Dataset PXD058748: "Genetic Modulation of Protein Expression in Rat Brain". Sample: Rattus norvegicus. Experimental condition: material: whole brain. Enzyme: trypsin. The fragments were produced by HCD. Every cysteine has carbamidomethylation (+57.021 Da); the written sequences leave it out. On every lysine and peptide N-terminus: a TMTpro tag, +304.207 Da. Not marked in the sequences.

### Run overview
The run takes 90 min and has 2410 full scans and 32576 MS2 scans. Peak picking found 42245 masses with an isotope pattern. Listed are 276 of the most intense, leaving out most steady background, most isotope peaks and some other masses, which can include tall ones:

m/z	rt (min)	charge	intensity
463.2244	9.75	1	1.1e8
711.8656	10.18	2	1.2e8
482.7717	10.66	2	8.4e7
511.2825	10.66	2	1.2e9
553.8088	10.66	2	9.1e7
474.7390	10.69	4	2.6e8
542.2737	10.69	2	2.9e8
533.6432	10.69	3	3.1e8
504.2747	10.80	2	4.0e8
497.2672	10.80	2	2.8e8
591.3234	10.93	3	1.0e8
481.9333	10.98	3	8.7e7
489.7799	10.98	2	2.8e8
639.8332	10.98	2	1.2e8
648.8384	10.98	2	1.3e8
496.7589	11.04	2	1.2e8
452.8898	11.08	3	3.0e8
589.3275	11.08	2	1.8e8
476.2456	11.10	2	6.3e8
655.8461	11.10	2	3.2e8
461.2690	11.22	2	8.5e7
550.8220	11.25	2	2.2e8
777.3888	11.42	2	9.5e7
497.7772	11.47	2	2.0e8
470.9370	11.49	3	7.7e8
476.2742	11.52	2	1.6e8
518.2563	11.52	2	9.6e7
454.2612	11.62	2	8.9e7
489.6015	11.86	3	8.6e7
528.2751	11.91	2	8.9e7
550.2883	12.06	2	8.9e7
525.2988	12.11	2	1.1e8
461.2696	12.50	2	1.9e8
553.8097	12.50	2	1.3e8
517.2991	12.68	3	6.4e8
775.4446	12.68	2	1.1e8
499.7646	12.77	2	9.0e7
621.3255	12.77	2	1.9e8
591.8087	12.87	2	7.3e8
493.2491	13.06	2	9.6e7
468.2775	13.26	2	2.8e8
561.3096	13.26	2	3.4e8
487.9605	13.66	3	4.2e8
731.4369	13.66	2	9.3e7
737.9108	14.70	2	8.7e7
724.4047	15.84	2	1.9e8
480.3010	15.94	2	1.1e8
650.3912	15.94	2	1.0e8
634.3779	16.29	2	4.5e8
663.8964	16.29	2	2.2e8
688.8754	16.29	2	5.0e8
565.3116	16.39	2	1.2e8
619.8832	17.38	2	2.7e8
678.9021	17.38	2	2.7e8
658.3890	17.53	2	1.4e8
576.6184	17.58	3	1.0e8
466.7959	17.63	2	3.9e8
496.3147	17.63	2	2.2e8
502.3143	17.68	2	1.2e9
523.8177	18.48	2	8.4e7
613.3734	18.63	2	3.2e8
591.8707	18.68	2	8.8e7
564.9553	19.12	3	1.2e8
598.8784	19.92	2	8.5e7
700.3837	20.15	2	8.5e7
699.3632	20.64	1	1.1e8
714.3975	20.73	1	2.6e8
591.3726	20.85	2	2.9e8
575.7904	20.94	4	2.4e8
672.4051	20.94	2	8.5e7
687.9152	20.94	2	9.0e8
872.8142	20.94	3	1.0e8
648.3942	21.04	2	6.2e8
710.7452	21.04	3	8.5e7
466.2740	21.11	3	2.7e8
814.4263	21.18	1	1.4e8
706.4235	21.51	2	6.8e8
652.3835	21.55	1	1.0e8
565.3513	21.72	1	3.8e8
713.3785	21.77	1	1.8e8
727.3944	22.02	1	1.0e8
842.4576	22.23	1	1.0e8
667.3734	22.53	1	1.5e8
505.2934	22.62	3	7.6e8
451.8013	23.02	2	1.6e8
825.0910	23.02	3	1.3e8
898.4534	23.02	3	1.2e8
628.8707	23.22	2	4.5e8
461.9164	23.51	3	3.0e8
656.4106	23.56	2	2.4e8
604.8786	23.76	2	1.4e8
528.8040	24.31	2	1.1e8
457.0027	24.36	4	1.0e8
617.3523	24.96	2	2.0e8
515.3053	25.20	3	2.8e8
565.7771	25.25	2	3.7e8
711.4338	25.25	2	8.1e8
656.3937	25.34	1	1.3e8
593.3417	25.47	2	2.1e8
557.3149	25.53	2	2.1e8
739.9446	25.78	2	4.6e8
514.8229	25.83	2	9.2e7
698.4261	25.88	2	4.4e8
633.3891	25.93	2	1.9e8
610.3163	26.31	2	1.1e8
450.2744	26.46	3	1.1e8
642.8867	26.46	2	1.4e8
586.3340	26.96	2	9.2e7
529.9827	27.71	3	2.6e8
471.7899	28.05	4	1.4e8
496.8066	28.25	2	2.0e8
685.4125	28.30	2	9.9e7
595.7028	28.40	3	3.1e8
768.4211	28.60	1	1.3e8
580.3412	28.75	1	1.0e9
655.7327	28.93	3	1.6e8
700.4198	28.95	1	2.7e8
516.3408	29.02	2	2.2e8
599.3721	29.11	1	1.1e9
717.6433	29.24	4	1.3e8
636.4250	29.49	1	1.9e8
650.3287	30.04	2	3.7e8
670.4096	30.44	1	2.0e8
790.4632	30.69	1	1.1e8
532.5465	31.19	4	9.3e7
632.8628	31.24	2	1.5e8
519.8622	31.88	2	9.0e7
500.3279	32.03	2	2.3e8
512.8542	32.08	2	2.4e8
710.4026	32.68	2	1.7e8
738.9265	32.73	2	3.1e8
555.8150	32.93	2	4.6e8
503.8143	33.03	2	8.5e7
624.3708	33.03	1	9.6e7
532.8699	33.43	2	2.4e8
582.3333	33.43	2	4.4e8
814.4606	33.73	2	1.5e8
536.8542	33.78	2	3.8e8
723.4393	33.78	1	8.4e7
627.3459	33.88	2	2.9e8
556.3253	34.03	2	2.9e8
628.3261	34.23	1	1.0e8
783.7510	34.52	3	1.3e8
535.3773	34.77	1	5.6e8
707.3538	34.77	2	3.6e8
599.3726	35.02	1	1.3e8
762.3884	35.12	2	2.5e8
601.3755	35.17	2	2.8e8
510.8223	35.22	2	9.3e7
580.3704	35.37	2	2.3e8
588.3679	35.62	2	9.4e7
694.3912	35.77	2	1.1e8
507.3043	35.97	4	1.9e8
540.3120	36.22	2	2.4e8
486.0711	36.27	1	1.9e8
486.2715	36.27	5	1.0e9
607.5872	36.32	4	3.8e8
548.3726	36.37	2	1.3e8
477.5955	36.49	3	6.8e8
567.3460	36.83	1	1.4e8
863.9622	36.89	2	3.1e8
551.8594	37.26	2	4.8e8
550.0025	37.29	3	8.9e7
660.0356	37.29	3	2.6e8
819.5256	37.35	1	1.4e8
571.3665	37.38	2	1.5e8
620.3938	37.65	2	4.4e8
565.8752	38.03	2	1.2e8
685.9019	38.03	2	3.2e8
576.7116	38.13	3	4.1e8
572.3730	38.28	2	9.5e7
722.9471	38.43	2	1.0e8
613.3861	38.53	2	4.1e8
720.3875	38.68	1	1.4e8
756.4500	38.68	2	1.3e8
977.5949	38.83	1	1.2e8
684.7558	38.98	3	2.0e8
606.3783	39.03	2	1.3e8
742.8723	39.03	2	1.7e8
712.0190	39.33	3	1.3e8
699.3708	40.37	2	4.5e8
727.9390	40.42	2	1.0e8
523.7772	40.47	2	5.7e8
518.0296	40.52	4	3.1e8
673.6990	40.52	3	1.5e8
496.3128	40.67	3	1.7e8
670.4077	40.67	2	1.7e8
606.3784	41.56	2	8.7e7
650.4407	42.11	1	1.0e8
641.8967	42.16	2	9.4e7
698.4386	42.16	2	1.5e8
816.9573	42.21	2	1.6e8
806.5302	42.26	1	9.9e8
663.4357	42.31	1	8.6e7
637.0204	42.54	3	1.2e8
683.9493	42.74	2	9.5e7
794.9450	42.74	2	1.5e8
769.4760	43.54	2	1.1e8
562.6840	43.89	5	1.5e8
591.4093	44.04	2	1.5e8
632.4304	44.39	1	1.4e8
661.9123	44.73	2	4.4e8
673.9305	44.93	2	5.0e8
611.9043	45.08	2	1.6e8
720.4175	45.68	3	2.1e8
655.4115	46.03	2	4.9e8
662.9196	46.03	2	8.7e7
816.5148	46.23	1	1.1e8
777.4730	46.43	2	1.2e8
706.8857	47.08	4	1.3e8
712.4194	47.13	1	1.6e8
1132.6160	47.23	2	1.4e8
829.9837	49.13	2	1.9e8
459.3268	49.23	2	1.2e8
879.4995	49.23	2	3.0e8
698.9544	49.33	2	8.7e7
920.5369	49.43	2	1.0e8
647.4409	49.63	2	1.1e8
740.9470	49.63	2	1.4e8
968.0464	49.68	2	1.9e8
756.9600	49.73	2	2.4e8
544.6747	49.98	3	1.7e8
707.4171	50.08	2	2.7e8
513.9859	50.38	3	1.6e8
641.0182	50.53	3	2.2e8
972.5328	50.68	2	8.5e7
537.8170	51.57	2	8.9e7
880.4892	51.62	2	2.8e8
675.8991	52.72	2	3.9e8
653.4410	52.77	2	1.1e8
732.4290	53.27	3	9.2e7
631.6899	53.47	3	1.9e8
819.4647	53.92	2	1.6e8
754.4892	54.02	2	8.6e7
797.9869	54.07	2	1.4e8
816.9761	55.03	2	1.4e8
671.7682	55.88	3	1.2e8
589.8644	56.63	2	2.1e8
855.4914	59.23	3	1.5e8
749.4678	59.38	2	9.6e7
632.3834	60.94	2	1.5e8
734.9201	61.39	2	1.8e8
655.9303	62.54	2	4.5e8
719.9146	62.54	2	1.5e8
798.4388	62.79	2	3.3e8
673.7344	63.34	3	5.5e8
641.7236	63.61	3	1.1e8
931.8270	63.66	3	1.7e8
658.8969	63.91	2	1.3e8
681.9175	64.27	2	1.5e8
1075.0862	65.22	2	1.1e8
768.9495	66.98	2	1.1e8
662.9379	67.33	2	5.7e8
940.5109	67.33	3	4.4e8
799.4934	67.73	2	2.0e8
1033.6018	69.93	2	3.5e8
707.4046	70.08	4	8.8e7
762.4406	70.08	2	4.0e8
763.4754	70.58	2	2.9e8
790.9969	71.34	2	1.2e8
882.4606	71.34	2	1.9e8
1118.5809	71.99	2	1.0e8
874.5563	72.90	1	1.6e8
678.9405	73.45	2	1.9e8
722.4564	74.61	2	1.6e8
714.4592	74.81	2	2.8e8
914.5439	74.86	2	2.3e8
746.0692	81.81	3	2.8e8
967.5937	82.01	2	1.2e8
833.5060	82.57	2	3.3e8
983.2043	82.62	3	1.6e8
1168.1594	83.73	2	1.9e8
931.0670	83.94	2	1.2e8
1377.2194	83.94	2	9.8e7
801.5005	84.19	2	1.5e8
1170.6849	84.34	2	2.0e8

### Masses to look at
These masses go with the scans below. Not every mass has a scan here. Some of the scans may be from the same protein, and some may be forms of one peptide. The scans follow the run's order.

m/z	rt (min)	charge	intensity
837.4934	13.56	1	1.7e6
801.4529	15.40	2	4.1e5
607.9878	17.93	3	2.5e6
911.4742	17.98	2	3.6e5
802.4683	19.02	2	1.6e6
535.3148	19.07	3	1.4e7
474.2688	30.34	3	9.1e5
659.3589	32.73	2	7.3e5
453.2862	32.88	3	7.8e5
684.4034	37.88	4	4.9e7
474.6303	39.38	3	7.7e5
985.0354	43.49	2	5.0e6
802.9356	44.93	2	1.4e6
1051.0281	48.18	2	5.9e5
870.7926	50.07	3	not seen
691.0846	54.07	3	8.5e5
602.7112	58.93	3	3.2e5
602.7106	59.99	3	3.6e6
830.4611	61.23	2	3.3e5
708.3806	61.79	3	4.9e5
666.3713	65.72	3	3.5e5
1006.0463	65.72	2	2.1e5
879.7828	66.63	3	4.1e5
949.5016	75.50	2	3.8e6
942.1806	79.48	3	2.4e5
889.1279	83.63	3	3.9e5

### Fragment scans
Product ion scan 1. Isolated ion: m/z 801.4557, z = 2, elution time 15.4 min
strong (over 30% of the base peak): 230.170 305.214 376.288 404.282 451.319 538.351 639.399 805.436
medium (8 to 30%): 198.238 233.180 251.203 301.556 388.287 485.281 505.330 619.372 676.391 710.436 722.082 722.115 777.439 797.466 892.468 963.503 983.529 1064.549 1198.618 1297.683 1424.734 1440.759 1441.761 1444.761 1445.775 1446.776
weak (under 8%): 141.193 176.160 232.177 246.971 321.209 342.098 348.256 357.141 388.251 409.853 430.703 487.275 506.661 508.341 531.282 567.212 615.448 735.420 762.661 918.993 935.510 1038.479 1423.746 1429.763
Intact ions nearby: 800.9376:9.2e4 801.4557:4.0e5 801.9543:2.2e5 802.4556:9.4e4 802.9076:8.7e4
Assignment: VTNGESATSK (99%)
Protein: DmX-like protein 1 (Dmxl1, D4AA13)
Peaks accounted for: 305.214 (intact tag) | 376.288 (a1) | 404.282 (b1) | 451.319 (y1) | 505.330 (b2) | 538.351 (y2) | 619.372 (b3) | 639.399 (y3) | 676.391 (b4) | 710.436 (y4) | 777.439 (a5) | 797.466 (y5) | 805.436 (b5) | 892.468 (b6) | 935.510 (a7) | 963.503 (b7) | 983.529 (y7) | 1064.549 (b8) | 1198.618 (y9)

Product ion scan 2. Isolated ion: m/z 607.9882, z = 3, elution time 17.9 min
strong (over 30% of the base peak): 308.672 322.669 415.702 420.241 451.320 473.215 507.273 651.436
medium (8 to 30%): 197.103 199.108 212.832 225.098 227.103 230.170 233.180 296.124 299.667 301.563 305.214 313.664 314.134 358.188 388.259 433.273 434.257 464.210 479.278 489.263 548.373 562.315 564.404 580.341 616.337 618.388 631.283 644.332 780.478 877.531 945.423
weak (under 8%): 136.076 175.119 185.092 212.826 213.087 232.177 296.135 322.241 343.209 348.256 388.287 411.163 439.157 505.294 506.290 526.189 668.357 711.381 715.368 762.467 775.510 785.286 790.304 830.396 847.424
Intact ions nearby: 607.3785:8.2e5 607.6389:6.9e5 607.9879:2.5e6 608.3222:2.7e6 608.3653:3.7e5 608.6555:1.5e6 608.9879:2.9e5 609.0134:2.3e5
Assignment: DSHADDPESIK (99%)
Protein: Eukaryotic translation initiation factor 4 gamma, 3 (Eif4g3, A0A8I6A378)
Peaks accounted for: 185.092 (internal DP-CO) | 197.103 (internal SH-CO) | 199.108 (internal PE-CO) | 213.087 (internal DP) | 225.098 (internal SH) | 227.103 (internal PE) | 296.124 (internal PES-H2O) | 296.135 (internal SHA) | 305.214 (intact tag) | 313.664 (b3-H2O^2) | 314.134 (internal PES) | 322.669 (b3^2) | 358.188 (b4^2) | 411.163 (internal SHAD) | 415.702 (b5^2) | 420.241 (b1) | 439.157 (internal HADD) | 451.320 (y1) | 464.210 (b6-H2O^2) | 473.215 (b6^2) | 479.278 (a2) | 489.263 (b2-H2O) | 507.273 (b2) | 564.404 (y2) | 616.337 (a3) | 644.332 (b3) | 651.436 (y3) | 715.368 (b4) | 762.467 (y4-H2O) | 780.478 (y4) | 830.396 (b5) | 877.531 (y5) | 945.423 (b6)

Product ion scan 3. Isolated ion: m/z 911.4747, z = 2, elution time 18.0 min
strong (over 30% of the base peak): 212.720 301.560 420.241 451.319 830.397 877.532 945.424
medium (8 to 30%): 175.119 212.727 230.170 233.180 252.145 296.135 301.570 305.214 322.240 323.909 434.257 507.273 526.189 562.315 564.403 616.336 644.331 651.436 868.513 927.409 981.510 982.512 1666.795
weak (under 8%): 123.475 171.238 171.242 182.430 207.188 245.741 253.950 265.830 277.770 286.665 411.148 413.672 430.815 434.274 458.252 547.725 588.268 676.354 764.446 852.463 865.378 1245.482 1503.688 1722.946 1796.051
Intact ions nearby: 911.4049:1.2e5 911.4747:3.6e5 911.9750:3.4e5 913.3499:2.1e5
Same neutral mass as scan 2, in a different charge state and at about the same time. Shared peaks include scan 2's b2, b3, b5, b6, y1, y2, y3 and y5.
Assignment: DSHADDPESIK (99%)
Protein: Eukaryotic translation initiation factor 4 gamma, 3 (Eif4g3, A0A8I6A378)
Peaks accounted for: 296.135 (internal SHA) | 305.214 (intact tag) | 420.241 (b1) | 451.319 (y1) | 507.273 (b2) | 564.403 (y2) | 616.336 (a3) | 644.331 (b3) | 651.436 (y3) | 830.397 (b5) | 877.532 (y5) | 927.409 (b6-H2O) | 945.424 (b6)

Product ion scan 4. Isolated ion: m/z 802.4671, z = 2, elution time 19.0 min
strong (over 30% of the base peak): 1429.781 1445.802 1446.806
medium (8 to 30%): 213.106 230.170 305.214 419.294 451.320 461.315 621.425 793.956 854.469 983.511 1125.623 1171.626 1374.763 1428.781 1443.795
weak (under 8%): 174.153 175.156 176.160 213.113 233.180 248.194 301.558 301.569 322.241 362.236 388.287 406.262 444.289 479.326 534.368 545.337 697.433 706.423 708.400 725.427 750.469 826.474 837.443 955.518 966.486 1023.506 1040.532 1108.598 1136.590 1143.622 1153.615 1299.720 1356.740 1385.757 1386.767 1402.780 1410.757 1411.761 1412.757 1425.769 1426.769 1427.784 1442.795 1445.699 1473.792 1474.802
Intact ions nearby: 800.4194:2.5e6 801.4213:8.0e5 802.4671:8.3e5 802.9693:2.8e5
Assignment: RTYEEGLK (99%)
Protein: Stress-induced-phosphoprotein 1 (Stip1, O35814)
Peaks accounted for: 305.214 (intact tag) | 451.320 (y1) | 461.315 (b1) | 534.368 (a2) | 545.337 (b2-NH3) | 621.425 (y3) | 697.433 (a3) | 708.400 (b3-NH3) | 725.427 (b3) | 750.469 (y4) | 793.956 (p-NH3^2) | 826.474 (a4) | 837.443 (b4-NH3) | 854.469 (b4) | 955.518 (a5) | 966.486 (b5-NH3) | 983.511 (b5) | 1023.506 (b6-NH3) | 1040.532 (b6) | 1125.623 (a7) | 1136.590 (b7-NH3) | 1143.622 (y7) | 1153.615 (b7)

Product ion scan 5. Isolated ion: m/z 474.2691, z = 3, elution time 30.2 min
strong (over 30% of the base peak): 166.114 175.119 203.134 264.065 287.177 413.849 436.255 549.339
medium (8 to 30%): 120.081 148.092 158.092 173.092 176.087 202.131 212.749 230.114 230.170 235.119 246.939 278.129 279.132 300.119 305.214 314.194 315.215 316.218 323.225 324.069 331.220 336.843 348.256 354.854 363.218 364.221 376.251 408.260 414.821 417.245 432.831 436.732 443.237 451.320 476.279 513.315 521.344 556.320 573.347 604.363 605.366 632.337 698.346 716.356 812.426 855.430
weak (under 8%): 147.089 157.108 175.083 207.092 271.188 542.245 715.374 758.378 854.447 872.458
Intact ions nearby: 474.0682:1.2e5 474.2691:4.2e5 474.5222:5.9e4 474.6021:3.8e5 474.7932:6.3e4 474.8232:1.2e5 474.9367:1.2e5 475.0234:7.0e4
Assignment: MIPSDLERR (98%)
Protein: Glutamate decarboxylase 2 (Gad2, Q05683)
Peaks accounted for: 157.108 (y1-H2O) | 158.092 (y1-NH3) | 166.114 (y2^2) | 175.119 (y1) | 287.177 (y4^2) | 300.119 (internal PSD) | 305.214 (intact tag) | 314.194 (y2-NH3) | 331.220 (y2) | 408.260 (a1) | 436.255 (b1) | 436.732 (y7^2) | 443.237 (y3-NH3) | 521.344 (a2) | 542.245 (internal PSDLE) | 549.339 (b2) | 556.320 (y4-NH3) | 573.347 (y4) | 698.346 (internal PSDLER) | 758.378 (y6-NH3) | 854.447 (y7-H2O) | 855.430 (y7-NH3) | 872.458 (y7)

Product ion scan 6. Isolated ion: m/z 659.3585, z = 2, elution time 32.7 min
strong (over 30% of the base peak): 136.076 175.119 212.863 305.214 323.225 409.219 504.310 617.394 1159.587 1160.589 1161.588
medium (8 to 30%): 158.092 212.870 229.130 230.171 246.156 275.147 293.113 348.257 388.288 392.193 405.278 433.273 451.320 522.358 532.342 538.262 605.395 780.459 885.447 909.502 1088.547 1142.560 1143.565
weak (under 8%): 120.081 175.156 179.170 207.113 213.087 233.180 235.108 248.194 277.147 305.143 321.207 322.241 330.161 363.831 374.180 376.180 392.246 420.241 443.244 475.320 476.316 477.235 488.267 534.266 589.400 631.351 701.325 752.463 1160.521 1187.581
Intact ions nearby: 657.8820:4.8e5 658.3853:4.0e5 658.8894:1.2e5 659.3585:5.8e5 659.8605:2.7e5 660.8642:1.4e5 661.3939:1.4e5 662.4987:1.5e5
Assignment: QALYEYAR (99%)
Protein: Lipid droplet-regulating VLDL assembly factor AUP1 (Aup1, A1L134)
Peaks accounted for: 136.076 (imm Y) | 158.092 (y1-NH3) | 175.119 (y1) | 229.130 (y2-NH3) | 246.156 (y2) | 305.214 (intact tag) | 392.193 (y3-NH3) | 405.278 (a1) | 409.219 (y3) | 433.273 (b1) | 476.316 (a2) | 477.235 (internal ALYE) | 504.310 (b2) | 538.262 (y4) | 589.400 (a3) | 617.394 (b3) | 701.325 (y5) | 752.463 (a4) | 780.459 (b4) | 885.447 (y7) | 909.502 (b5)

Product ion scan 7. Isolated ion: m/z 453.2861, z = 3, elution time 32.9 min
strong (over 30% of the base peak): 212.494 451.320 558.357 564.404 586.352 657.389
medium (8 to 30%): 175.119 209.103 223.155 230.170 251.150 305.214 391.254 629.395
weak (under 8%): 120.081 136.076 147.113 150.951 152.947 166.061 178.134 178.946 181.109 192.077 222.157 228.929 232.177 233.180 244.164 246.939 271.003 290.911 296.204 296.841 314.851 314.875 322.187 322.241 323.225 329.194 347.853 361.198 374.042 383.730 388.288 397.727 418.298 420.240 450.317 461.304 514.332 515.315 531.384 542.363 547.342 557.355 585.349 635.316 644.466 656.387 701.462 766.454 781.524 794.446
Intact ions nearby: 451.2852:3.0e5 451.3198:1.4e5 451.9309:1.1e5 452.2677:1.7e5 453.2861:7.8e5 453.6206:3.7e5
Assignment: not identified

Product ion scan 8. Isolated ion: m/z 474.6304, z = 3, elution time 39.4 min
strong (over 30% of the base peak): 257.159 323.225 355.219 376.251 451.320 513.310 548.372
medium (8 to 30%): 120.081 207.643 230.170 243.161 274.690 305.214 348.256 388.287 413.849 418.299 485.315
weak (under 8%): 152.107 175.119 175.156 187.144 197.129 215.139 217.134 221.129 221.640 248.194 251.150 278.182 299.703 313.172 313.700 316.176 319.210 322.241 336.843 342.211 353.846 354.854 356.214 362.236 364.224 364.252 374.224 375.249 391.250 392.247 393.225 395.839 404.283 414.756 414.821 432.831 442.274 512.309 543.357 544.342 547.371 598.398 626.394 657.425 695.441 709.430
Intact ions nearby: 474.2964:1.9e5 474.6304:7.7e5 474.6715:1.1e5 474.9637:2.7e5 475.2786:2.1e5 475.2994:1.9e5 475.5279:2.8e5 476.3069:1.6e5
Assignment: AHLTFPK (95%)
Protein: Ubiquitin-conjugating enzyme E2 G1 (Ube2g1, P62255)
Peaks accounted for: 120.081 (imm F) | 187.144 (internal LT-CO) | 197.129 (internal LT-H2O) | 215.139 (internal LT) | 251.150 (internal HL) | 257.159 (b2^2) | 274.690 (y2^2) | 305.214 (intact tag) | 313.700 (b3^2) | 348.256 (a1) | 355.219 (b4-H2O^2) | 364.224 (b4^2) | 376.251 (b1) | 451.320 (y1) | 485.315 (a2) | 513.310 (b2) | 548.372 (y2) | 598.398 (a3) | 626.394 (b3) | 695.441 (y3) | 709.430 (b4-H2O)

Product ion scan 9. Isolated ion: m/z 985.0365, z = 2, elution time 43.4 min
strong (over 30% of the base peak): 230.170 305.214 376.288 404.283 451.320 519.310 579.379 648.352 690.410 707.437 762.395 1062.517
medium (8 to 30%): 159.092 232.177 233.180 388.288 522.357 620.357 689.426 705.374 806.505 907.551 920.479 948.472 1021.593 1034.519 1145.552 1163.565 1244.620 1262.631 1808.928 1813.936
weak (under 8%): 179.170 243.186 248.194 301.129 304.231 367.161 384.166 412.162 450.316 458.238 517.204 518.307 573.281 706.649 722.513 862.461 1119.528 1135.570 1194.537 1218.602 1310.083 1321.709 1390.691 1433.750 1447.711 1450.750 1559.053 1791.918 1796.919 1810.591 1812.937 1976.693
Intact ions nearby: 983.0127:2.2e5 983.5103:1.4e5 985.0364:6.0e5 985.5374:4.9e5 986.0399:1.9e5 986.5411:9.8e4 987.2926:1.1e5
Assignment: VDEGGWNTVQGAK (99%)
Protein: Eukaryotic translation initiation factor 4 gamma, 3 (Eif4g3, A0A8I6A378)
Peaks accounted for: 159.092 (imm W) | 301.129 (internal WN) | 305.214 (intact tag) | 376.288 (a1) | 404.283 (b1) | 451.320 (y1) | 519.310 (b2) | 522.357 (y2) | 579.379 (y3) | 620.357 (a3) | 648.352 (b3) | 689.426 (y4-H2O) | 690.410 (y4-NH3) | 705.374 (b4) | 707.437 (y4) | 762.395 (b5) | 806.505 (y5) | 907.551 (y6) | 920.479 (a6) | 948.472 (b6) | 1021.593 (y7) | 1034.519 (a7) | 1062.517 (b7) | 1135.570 (a8) | 1145.552 (b8-H2O) | 1163.565 (b8) | 1244.620 (b9-H2O) | 1262.631 (b9) | 1321.709 (y10) | 1390.691 (b10) | 1447.711 (b11) | 1450.750 (y11)

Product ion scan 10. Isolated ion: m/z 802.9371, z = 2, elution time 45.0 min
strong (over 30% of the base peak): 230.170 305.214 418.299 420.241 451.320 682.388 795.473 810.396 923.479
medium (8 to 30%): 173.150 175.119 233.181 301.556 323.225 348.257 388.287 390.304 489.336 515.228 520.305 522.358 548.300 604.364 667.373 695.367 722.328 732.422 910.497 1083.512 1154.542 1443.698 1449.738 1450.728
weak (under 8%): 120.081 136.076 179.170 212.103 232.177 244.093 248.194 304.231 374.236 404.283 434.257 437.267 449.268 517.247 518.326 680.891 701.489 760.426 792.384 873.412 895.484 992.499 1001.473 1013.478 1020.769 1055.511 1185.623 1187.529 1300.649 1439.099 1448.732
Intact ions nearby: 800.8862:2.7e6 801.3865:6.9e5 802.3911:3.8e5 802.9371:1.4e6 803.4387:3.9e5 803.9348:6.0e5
Assignment: DQFDICAK (99%)
Protein: Solute carrier family 12 member 4 (Slc12a4, Q63632)
Peaks accounted for: 120.081 (imm F) | 305.214 (intact tag) | 420.241 (b1) | 451.320 (y1) | 520.305 (a2) | 522.358 (y2) | 548.300 (b2) | 667.373 (a3) | 682.388 (y3) | 695.367 (b3) | 792.384 (b4-H2O) | 795.473 (y4) | 810.396 (b4) | 895.484 (a5) | 910.497 (y5) | 923.479 (b5) | 1055.511 (a6) | 1083.512 (b6) | 1154.542 (b7) | 1185.623 (y7)

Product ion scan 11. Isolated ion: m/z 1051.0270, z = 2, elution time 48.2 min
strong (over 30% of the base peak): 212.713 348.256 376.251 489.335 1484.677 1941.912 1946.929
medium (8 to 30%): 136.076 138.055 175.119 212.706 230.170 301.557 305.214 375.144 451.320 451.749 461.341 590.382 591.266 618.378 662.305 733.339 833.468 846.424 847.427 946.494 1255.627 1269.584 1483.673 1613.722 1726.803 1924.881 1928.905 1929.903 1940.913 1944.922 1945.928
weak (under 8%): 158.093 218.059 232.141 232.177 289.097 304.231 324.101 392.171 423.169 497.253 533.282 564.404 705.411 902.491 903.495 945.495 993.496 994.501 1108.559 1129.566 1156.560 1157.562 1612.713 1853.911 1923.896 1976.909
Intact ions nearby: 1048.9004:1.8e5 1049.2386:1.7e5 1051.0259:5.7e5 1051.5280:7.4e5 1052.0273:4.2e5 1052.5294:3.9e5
Assignment: AIESQCYVIAAAQCGR (99%)
Protein: Deaminated glutathione amidase (Nit1, Q7TQ94)
Peaks accounted for: 136.076 (imm Y) | 158.093 (y1-NH3) | 175.119 (y1) | 218.059 (internal CG) | 232.141 (y2) | 289.097 (internal QC) | 305.214 (intact tag) | 324.101 (internal CY) | 348.256 (a1) | 375.144 (y3-NH3) | 376.251 (b1) | 392.171 (y3) | 423.169 (internal CYV) | 461.341 (a2) | 489.335 (b2) | 590.382 (a3) | 591.266 (y5) | 618.378 (b3) | 662.305 (y6) | 705.411 (b4) | 733.339 (y7) | 833.468 (b5) | 846.424 (y8) | 945.495 (y9) | 993.496 (b6) | 1108.559 (y10) | 1156.560 (b7) | 1157.562 (b7 iso1) | 1255.627 (b8) | 1483.673 (y13) | 1612.713 (y14)

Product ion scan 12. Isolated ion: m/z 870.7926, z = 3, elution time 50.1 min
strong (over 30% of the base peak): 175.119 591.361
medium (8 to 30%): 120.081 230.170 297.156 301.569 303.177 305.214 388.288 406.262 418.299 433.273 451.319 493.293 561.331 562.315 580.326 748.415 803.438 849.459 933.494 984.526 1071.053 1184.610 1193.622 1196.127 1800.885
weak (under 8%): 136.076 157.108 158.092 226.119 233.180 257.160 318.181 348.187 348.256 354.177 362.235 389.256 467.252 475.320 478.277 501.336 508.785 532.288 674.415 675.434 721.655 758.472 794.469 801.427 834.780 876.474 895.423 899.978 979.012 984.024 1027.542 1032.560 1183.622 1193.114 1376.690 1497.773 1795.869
Assignment: TSSPAQGVGASVSAM(ox)RPDLGFVR (99%)
Protein: Plasmolipin (Pllp, P47987)
Peaks accounted for: 120.081 (imm F) | 157.108 (y1-H2O) | 158.092 (y1-NH3) | 175.119 (y1) | 257.160 (y2-NH3) | 297.156 (internal PAQ) | 305.214 (intact tag) | 318.181 (internal LGF) | 354.177 (internal PAQG) | 406.262 (b1) | 478.277 (y4) | 493.293 (b2) | 562.315 (b3-H2O) | 580.326 (b3) | 591.361 (y5) | 748.415 (b5) | 803.438 (y7) | 849.459 (p-CH4SO^3) | 876.474 (b6) | 933.494 (b7) | 1032.560 (b8)

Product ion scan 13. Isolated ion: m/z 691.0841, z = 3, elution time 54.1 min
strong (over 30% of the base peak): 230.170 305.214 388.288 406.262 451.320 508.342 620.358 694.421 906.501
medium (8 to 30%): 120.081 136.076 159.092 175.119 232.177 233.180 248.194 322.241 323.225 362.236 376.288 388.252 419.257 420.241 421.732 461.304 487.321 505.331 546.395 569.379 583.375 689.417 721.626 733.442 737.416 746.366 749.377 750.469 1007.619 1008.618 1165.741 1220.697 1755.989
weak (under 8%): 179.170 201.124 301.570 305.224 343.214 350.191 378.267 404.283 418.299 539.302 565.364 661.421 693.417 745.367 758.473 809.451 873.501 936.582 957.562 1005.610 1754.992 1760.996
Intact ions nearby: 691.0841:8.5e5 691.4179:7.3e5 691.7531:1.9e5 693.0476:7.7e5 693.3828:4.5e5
Assignment: TVDLKPDWGK (99%)
Protein: Stress-induced-phosphoprotein 1 (Stip1, O35814)
Peaks accounted for: 159.092 (imm W) | 305.214 (intact tag) | 378.267 (a1) | 406.262 (b1) | 451.320 (y1) | 487.321 (b2-H2O) | 505.331 (b2) | 508.342 (y2) | 546.395 (internal LK) | 583.375 (b5^2) | 620.358 (b3) | 661.421 (internal DLK) | 689.417 (b7^2) | 694.421 (y3) | 733.442 (b4) | 758.473 (internal DLKP) | 809.451 (y4) | 906.501 (y5) | 1165.741 (b5)

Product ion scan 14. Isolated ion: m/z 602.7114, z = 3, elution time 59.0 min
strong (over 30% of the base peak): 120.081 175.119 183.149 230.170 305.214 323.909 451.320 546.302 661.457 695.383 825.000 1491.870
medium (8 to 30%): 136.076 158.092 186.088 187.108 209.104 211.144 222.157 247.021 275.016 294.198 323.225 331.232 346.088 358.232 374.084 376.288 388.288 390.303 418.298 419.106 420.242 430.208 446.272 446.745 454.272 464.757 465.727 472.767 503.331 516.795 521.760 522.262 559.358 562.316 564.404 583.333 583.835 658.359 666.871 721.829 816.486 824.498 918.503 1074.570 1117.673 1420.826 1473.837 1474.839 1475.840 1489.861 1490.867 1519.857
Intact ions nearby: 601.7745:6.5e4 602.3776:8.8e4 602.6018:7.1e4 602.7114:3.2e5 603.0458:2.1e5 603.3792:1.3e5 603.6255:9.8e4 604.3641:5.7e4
Assignment: LRETMPLPLK (98%)
Protein: Regulator of G-protein signaling 7-binding protein (Rgs7bp, Q5FVH8)
Peaks accounted for: 305.214 (intact tag) | 331.232 (y3^2) | 390.303 (a1) | 418.298 (b1) | 451.320 (y1) | 516.795 (b6^2) | 564.404 (y2) | 661.457 (y3) | 918.503 (b5-NH3)

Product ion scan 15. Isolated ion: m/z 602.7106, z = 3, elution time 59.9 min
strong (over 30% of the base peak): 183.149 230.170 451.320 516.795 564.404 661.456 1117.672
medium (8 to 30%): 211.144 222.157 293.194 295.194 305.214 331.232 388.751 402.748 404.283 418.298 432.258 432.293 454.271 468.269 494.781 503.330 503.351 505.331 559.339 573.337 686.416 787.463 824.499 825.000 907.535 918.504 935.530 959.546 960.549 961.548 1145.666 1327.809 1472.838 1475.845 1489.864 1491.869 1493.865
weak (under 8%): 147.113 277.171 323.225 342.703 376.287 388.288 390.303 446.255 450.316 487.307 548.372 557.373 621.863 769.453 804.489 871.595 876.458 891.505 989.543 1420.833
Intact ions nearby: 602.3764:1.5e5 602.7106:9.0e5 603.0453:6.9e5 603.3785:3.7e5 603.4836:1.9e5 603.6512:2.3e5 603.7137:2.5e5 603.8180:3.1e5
The same precursor as scan 14. Recurring here: scan 14's b1, b6^2, y1, y2, y3 and y3^2.
Assignment: LRETMPLPLK (99%)
Protein: Regulator of G-protein signaling 7-binding protein (Rgs7bp, Q5FVH8)
Peaks accounted for: 183.149 (internal PL-CO) | 211.144 (internal PL) | 305.214 (intact tag) | 331.232 (y3^2) | 390.303 (a1) | 402.748 (b4^2) | 418.298 (b1) | 451.320 (y1) | 468.269 (b5^2) | 516.795 (b6^2) | 557.373 (b2-NH3) | 564.404 (y2) | 573.337 (b7^2) | 621.863 (b8^2) | 661.456 (y3) | 686.416 (b3-NH3) | 787.463 (b4-NH3) | 804.489 (b4) | 871.595 (y5) | 907.535 (a5) | 918.504 (b5-NH3) | 935.530 (b5) | 1117.672 (a7) | 1145.666 (b7)

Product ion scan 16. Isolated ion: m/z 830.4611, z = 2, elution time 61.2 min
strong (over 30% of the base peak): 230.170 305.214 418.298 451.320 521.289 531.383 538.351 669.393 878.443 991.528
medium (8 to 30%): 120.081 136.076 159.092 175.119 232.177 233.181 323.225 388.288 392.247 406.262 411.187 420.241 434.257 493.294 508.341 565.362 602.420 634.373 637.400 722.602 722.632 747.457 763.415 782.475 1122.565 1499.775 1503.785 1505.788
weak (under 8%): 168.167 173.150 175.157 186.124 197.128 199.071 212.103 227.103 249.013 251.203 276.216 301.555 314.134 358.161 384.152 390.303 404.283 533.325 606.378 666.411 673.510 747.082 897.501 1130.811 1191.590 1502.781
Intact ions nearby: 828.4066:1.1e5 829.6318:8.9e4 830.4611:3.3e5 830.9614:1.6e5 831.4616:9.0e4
Assignment: SELEDIMSK (99%)
Protein: Phosphatidylinositol 3,4,5-trisphosphate-dependent Rac exchanger 1 protein (Prex1, A0A8I6GLR6)
Peaks accounted for: 305.214 (intact tag) | 358.161 (internal LED) | 392.247 (b1) | 451.320 (y1) | 493.294 (a2) | 521.289 (b2) | 538.351 (y2) | 606.378 (a3) | 634.373 (b3) | 669.393 (y3) | 763.415 (b4) | 782.475 (y4) | 878.443 (b5) | 897.501 (y5) | 991.528 (b6) | 1122.565 (b7) | 1191.590 (b8-H2O)

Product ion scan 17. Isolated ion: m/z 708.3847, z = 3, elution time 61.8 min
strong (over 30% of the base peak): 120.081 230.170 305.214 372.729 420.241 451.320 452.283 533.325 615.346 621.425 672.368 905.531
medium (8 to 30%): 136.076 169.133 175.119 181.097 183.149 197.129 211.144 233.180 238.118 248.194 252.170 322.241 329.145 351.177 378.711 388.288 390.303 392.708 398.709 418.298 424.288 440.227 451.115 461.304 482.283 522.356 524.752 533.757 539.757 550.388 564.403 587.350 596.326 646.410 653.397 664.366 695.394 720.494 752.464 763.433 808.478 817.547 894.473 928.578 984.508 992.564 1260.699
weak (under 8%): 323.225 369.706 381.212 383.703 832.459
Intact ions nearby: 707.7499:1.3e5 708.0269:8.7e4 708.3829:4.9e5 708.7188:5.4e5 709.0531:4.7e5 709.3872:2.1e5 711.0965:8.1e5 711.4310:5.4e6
Assignment: FYGPTNFSPIVNHVAR (99%)
Protein: Copine-2 (Cpne2, F1M1L9)
Peaks accounted for: 120.081 (imm F) | 136.076 (imm Y) | 175.119 (y1) | 305.214 (intact tag) | 351.177 (internal VNH) | 424.288 (a1) | 452.283 (b1) | 482.283 (y4) | 587.350 (a2) | 596.326 (y5) | 615.346 (b2) | 672.368 (b3) | 695.394 (y6) | 808.478 (y7) | 905.531 (y8) | 984.508 (b6) | 992.564 (y9)

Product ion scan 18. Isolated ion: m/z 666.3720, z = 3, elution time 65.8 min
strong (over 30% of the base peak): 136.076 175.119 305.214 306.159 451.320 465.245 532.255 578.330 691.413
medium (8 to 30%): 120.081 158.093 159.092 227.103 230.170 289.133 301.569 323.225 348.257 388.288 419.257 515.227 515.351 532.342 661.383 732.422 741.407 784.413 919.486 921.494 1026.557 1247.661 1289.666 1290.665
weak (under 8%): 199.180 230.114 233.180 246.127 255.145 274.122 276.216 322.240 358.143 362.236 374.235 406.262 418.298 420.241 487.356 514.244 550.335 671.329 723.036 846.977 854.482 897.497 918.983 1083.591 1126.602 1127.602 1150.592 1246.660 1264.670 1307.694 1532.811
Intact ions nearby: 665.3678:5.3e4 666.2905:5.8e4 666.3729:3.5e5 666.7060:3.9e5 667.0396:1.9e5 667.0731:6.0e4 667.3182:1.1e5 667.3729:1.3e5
Assignment: CLIYTQILRPEMR (99%)
Protein: ADP-ribosyl cyclase/cyclic ADP-ribose hydrolase 1 (Cd38, Q64244)
Peaks accounted for: 136.076 (imm Y) | 158.093 (y1-NH3) | 175.119 (y1) | 227.103 (internal PE) | 230.114 (internal TQ) | 289.133 (y2-NH3) | 305.214 (intact tag) | 306.159 (y2) | 358.143 (internal PEM) | 465.245 (b1) | 514.244 (y4-H2O) | 515.227 (y4-NH3) | 532.255 (y4) | 550.335 (a2) | 578.330 (b2) | 671.329 (y5-NH3) | 691.413 (b3) | 784.413 (y6-NH3) | 854.482 (b4) | 897.497 (y7-NH3) | 1083.591 (b6) | 1126.602 (y9-NH3) | 1127.602 (y9-NH3 iso1) | 1289.666 (y10-NH3) | 1290.665 (y10-NH3 iso1)

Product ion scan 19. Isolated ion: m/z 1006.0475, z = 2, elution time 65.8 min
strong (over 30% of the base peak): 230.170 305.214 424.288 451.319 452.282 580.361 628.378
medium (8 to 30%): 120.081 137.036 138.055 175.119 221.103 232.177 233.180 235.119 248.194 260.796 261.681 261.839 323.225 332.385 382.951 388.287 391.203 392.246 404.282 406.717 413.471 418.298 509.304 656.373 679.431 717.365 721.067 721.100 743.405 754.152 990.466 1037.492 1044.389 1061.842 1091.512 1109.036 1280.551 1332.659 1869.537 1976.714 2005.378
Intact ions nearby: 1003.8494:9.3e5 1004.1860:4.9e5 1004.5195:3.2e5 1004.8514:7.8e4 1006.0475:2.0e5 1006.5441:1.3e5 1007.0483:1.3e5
Assignment: FGFSSCTLQVEK (99%)
Protein: Probable proton-coupled zinc antiporter SLC30A3 (Slc30a3, Q6QIX3)
Peaks accounted for: 120.081 (imm F) | 305.214 (intact tag) | 424.288 (a1) | 451.319 (y1) | 452.282 (b1) | 509.304 (b2) | 580.361 (y2) | 628.378 (a3) | 656.373 (b3) | 679.431 (y3) | 743.405 (b4) | 990.466 (b6) | 1091.512 (b7) | 1332.659 (b9)

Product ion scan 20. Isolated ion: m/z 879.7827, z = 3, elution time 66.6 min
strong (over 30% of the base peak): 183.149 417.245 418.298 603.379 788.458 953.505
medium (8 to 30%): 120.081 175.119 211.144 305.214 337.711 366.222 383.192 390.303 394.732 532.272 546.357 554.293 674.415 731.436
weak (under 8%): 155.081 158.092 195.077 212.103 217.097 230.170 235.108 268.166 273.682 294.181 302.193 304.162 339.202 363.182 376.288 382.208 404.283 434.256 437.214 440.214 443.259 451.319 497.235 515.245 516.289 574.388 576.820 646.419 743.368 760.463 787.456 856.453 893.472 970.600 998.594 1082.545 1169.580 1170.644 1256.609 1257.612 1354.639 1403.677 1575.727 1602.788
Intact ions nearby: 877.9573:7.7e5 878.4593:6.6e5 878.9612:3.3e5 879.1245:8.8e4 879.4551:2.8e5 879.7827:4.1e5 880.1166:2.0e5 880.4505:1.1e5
Assignment: LQGAGGPLGDFSSEPLQM(ox)DLER (90%)
Protein: DENN domain containing 1A (Dennd1a, A0ABK0LPF5)
Peaks accounted for: 120.081 (imm F) | 155.081 (internal GP) | 158.092 (y1-NH3) | 175.119 (y1) | 183.149 (internal PL-CO) | 211.144 (internal PL) | 212.103 (internal GGP) | 217.097 (internal FS-H2O) | 235.108 (internal FS) | 268.166 (internal GPL) | 304.162 (y2) | 305.214 (intact tag) | 339.202 (internal PLQ) | 383.192 (internal PLGD) | 390.303 (a1) | 417.245 (y3) | 418.298 (b1) | 515.245 (y4-NH3) | 532.272 (y4) | 546.357 (b2) | 603.379 (b3) | 646.419 (a4) | 674.415 (b4) | 731.436 (b5) | 743.368 (y6-CH4SO) | 760.463 (a6) | 788.458 (b6) | 856.453 (y7-CH4SO) | 953.505 (y8-CH4SO) | 970.600 (a8) | 998.594 (b8) | 1082.545 (y9-CH4SO) | 1169.580 (y10-CH4SO) | 1170.644 (b10) | 1256.609 (y11-CH4SO) | 1257.612 (y11-CH4SO iso1) | 1403.677 (y12-CH4SO) | 1575.727 (y14-CH4SO)

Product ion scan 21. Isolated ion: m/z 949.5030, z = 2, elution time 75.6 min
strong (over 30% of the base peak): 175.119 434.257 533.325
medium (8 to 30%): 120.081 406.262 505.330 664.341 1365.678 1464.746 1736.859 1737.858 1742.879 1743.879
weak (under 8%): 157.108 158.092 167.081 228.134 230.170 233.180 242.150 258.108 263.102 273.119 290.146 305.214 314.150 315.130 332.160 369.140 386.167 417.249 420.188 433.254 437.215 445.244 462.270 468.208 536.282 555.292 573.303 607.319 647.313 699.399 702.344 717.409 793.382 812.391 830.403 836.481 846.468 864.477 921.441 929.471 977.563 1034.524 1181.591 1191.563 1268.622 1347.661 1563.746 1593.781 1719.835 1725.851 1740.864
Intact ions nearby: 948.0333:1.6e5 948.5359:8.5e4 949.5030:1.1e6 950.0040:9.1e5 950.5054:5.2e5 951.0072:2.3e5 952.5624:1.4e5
Assignment: EVPSFLQEGAVFDR (99%)
Protein: 1-phosphatidylinositol 4,5-bisphosphate phosphodiesterase beta-4 (Plcb4, Q9QW07)
Peaks accounted for: 120.081 (imm F) | 157.108 (y1-H2O) | 158.092 (y1-NH3) | 175.119 (y1) | 228.134 (internal GAV) | 242.150 (internal LQ) | 258.108 (internal QE) | 263.102 (internal FD) | 273.119 (y2-NH3) | 290.146 (y2) | 305.214 (intact tag) | 314.150 (internal PSF-H2O) | 315.130 (internal QEG) | 332.160 (internal PSF) | 386.167 (internal QEGA) | 406.262 (a1) | 420.188 (y3-NH3) | 434.257 (b1) | 437.215 (y3) | 445.244 (internal PSFL) | 505.330 (a2) | 533.325 (b2) | 536.282 (y4) | 573.303 (internal PSFLQ) | 607.319 (y5) | 647.313 (y6-NH3) | 664.341 (y6) | 699.399 (b4-H2O) | 702.344 (internal PSFLQE) | 717.409 (b4) | 793.382 (y7) | 836.481 (a5) | 846.468 (b5-H2O) | 864.477 (b5) | 921.441 (y8) | 977.563 (b6) | 1034.524 (y9) | 1181.591 (y10) | 1268.622 (y11) | 1347.661 (y12-H2O) | 1365.678 (y12) | 1464.746 (y13)

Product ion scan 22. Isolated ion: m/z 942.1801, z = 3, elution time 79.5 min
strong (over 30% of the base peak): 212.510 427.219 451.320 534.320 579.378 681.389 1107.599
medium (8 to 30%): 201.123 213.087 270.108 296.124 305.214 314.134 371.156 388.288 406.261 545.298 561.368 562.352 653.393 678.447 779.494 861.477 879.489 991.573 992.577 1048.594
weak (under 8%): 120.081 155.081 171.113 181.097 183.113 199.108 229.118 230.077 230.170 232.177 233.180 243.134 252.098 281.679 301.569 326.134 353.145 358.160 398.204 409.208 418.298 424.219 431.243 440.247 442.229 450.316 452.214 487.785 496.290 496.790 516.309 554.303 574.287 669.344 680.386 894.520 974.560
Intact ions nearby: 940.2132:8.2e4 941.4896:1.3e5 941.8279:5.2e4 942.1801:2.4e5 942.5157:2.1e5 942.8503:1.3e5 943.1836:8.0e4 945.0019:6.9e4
Assignment: TQFPTLDIEVDGGVGPDTVQK (99%)
Protein: Ribulose-phosphate 3-epimerase (Rpe, A0A8I6GEB4)
Peaks accounted for: 120.081 (imm F) | 155.081 (internal GP) | 171.113 (internal PT-CO) | 181.097 (internal PT-H2O) | 183.113 (internal TV-H2O) | 199.108 (internal PT) | 201.123 (internal TV) | 213.087 (internal PD) | 229.118 (internal LD) | 230.077 (internal DGG) | 243.134 (internal IE) | 270.108 (internal GPD) | 281.679 (y2-NH3^2) | 296.124 (internal PDT-H2O) | 305.214 (intact tag) | 314.134 (internal PDT) | 358.160 (internal DIE) | 371.156 (internal GPDT) | 406.261 (b1) | 427.219 (internal PTLD) | 451.320 (y1) | 496.290 (y6^2) | 496.790 (y6^2 iso1) | 516.309 (b2-H2O) | 534.320 (b2) | 561.368 (y2-H2O) | 562.352 (y2-NH3) | 579.378 (y2) | 653.393 (a3) | 669.344 (internal PTLDIE) | 678.447 (y3) | 681.389 (b3) | 779.494 (y4) | 861.477 (b5-H2O) | 879.489 (b5) | 894.520 (y5) | 974.560 (b6-H2O) | 991.573 (y6) | 992.577 (b6) | 1048.594 (y7) | 1107.599 (b7)

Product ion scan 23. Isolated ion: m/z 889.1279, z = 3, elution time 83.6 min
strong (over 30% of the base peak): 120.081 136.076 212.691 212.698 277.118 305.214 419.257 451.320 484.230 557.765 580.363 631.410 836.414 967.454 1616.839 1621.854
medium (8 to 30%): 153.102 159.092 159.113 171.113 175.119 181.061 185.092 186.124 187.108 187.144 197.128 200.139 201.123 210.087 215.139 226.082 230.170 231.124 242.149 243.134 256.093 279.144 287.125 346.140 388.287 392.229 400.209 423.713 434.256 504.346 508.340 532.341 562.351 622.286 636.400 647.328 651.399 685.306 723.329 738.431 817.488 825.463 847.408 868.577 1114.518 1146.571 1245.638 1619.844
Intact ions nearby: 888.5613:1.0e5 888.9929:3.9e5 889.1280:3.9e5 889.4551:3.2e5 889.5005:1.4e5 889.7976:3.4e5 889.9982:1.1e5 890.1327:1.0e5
Assignment: EECLMFESGAVAVLSSAEK (99%)
Protein: Synaptojanin-1 (Synj1, Q62910)
Peaks accounted for: 120.081 (imm F) | 242.149 (internal AVA) | 305.214 (intact tag) | 434.256 (b1) | 451.320 (y1) | 562.351 (y2-H2O) | 580.363 (y2) | 651.399 (y3) | 723.329 (b3) | 738.431 (y4) | 825.463 (y5) | 836.414 (b4) | 967.454 (b5) | 1114.518 (b6)
Probably co-isolated: NIVWIAECIAQR, 2+, precursor 888.99. Ions: 175.119 (y1) | 532.341 (b2) | 631.410 (b3) | 647.328 (y5) | 817.488 (b4) | 847.408 (y7) | 1146.571 (y9) | 1245.638 (y10)

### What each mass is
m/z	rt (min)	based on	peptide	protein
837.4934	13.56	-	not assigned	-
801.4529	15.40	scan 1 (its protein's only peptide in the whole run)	VTNGESATSK	Dmxl1 (rests on one peptide)
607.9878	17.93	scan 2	DSHADDPESIK	Eif4g3
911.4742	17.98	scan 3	DSHADDPESIK	Eif4g3
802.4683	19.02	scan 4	RTYEEGLK	Stip1
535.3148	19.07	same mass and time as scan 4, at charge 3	RTYEEGLK	Stip1
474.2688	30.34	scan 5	MIPSDLERR	Gad2
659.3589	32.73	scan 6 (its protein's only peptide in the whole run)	QALYEYAR	Aup1 (rests on one peptide)
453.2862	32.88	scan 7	not assigned	-
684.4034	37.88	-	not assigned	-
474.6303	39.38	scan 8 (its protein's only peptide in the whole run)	AHLTFPK	Ube2g1 (rests on one peptide)
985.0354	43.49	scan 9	VDEGGWNTVQGAK	Eif4g3
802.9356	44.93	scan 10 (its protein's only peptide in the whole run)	DQFDICAK	Slc12a4 (rests on one peptide)
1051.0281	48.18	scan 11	AIESQCYVIAAAQCGR	Nit1
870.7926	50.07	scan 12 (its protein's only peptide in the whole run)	TSSPAQGVGASVSAM(ox)RPDLGFVR	Pllp (rests on one peptide)
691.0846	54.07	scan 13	TVDLKPDWGK	Stip1
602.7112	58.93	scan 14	LRETMPLPLK	Rgs7bp
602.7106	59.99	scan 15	LRETMPLPLK	Rgs7bp
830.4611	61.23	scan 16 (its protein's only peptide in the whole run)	SELEDIMSK	Prex1 (rests on one peptide)
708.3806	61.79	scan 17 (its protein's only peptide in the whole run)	FYGPTNFSPIVNHVAR	Cpne2 (rests on one peptide)
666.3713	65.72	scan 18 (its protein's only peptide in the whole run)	CLIYTQILRPEMR	Cd38 (rests on one peptide)
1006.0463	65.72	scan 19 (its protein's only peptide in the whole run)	FGFSSCTLQVEK	Slc30a3 (rests on one peptide)
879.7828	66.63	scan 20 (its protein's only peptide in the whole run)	LQGAGGPLGDFSSEPLQM(ox)DLER	Dennd1a (rests on one peptide)
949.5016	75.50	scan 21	EVPSFLQEGAVFDR	Plcb4
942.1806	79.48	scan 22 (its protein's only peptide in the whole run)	TQFPTLDIEVDGGVGPDTVQK	Rpe (rests on one peptide)
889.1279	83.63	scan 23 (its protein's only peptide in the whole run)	EECLMFESGAVAVLSSAEK	Synj1 (rests on one peptide)

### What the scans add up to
- Scans 2, 3 and 9: 2 peptides of Eukaryotic translation initiation factor 4 gamma, 3 (Eif4g3, A0A8I6A378). These scans cover residues 925-935 and 1215-1227 of its 1769 residues.
- Scans 4 and 13: 2 peptides of Stress-induced-phosphoprotein 1 (Stip1, O35814). These scans cover residues 64-73 and 93-100 of its 543 residues.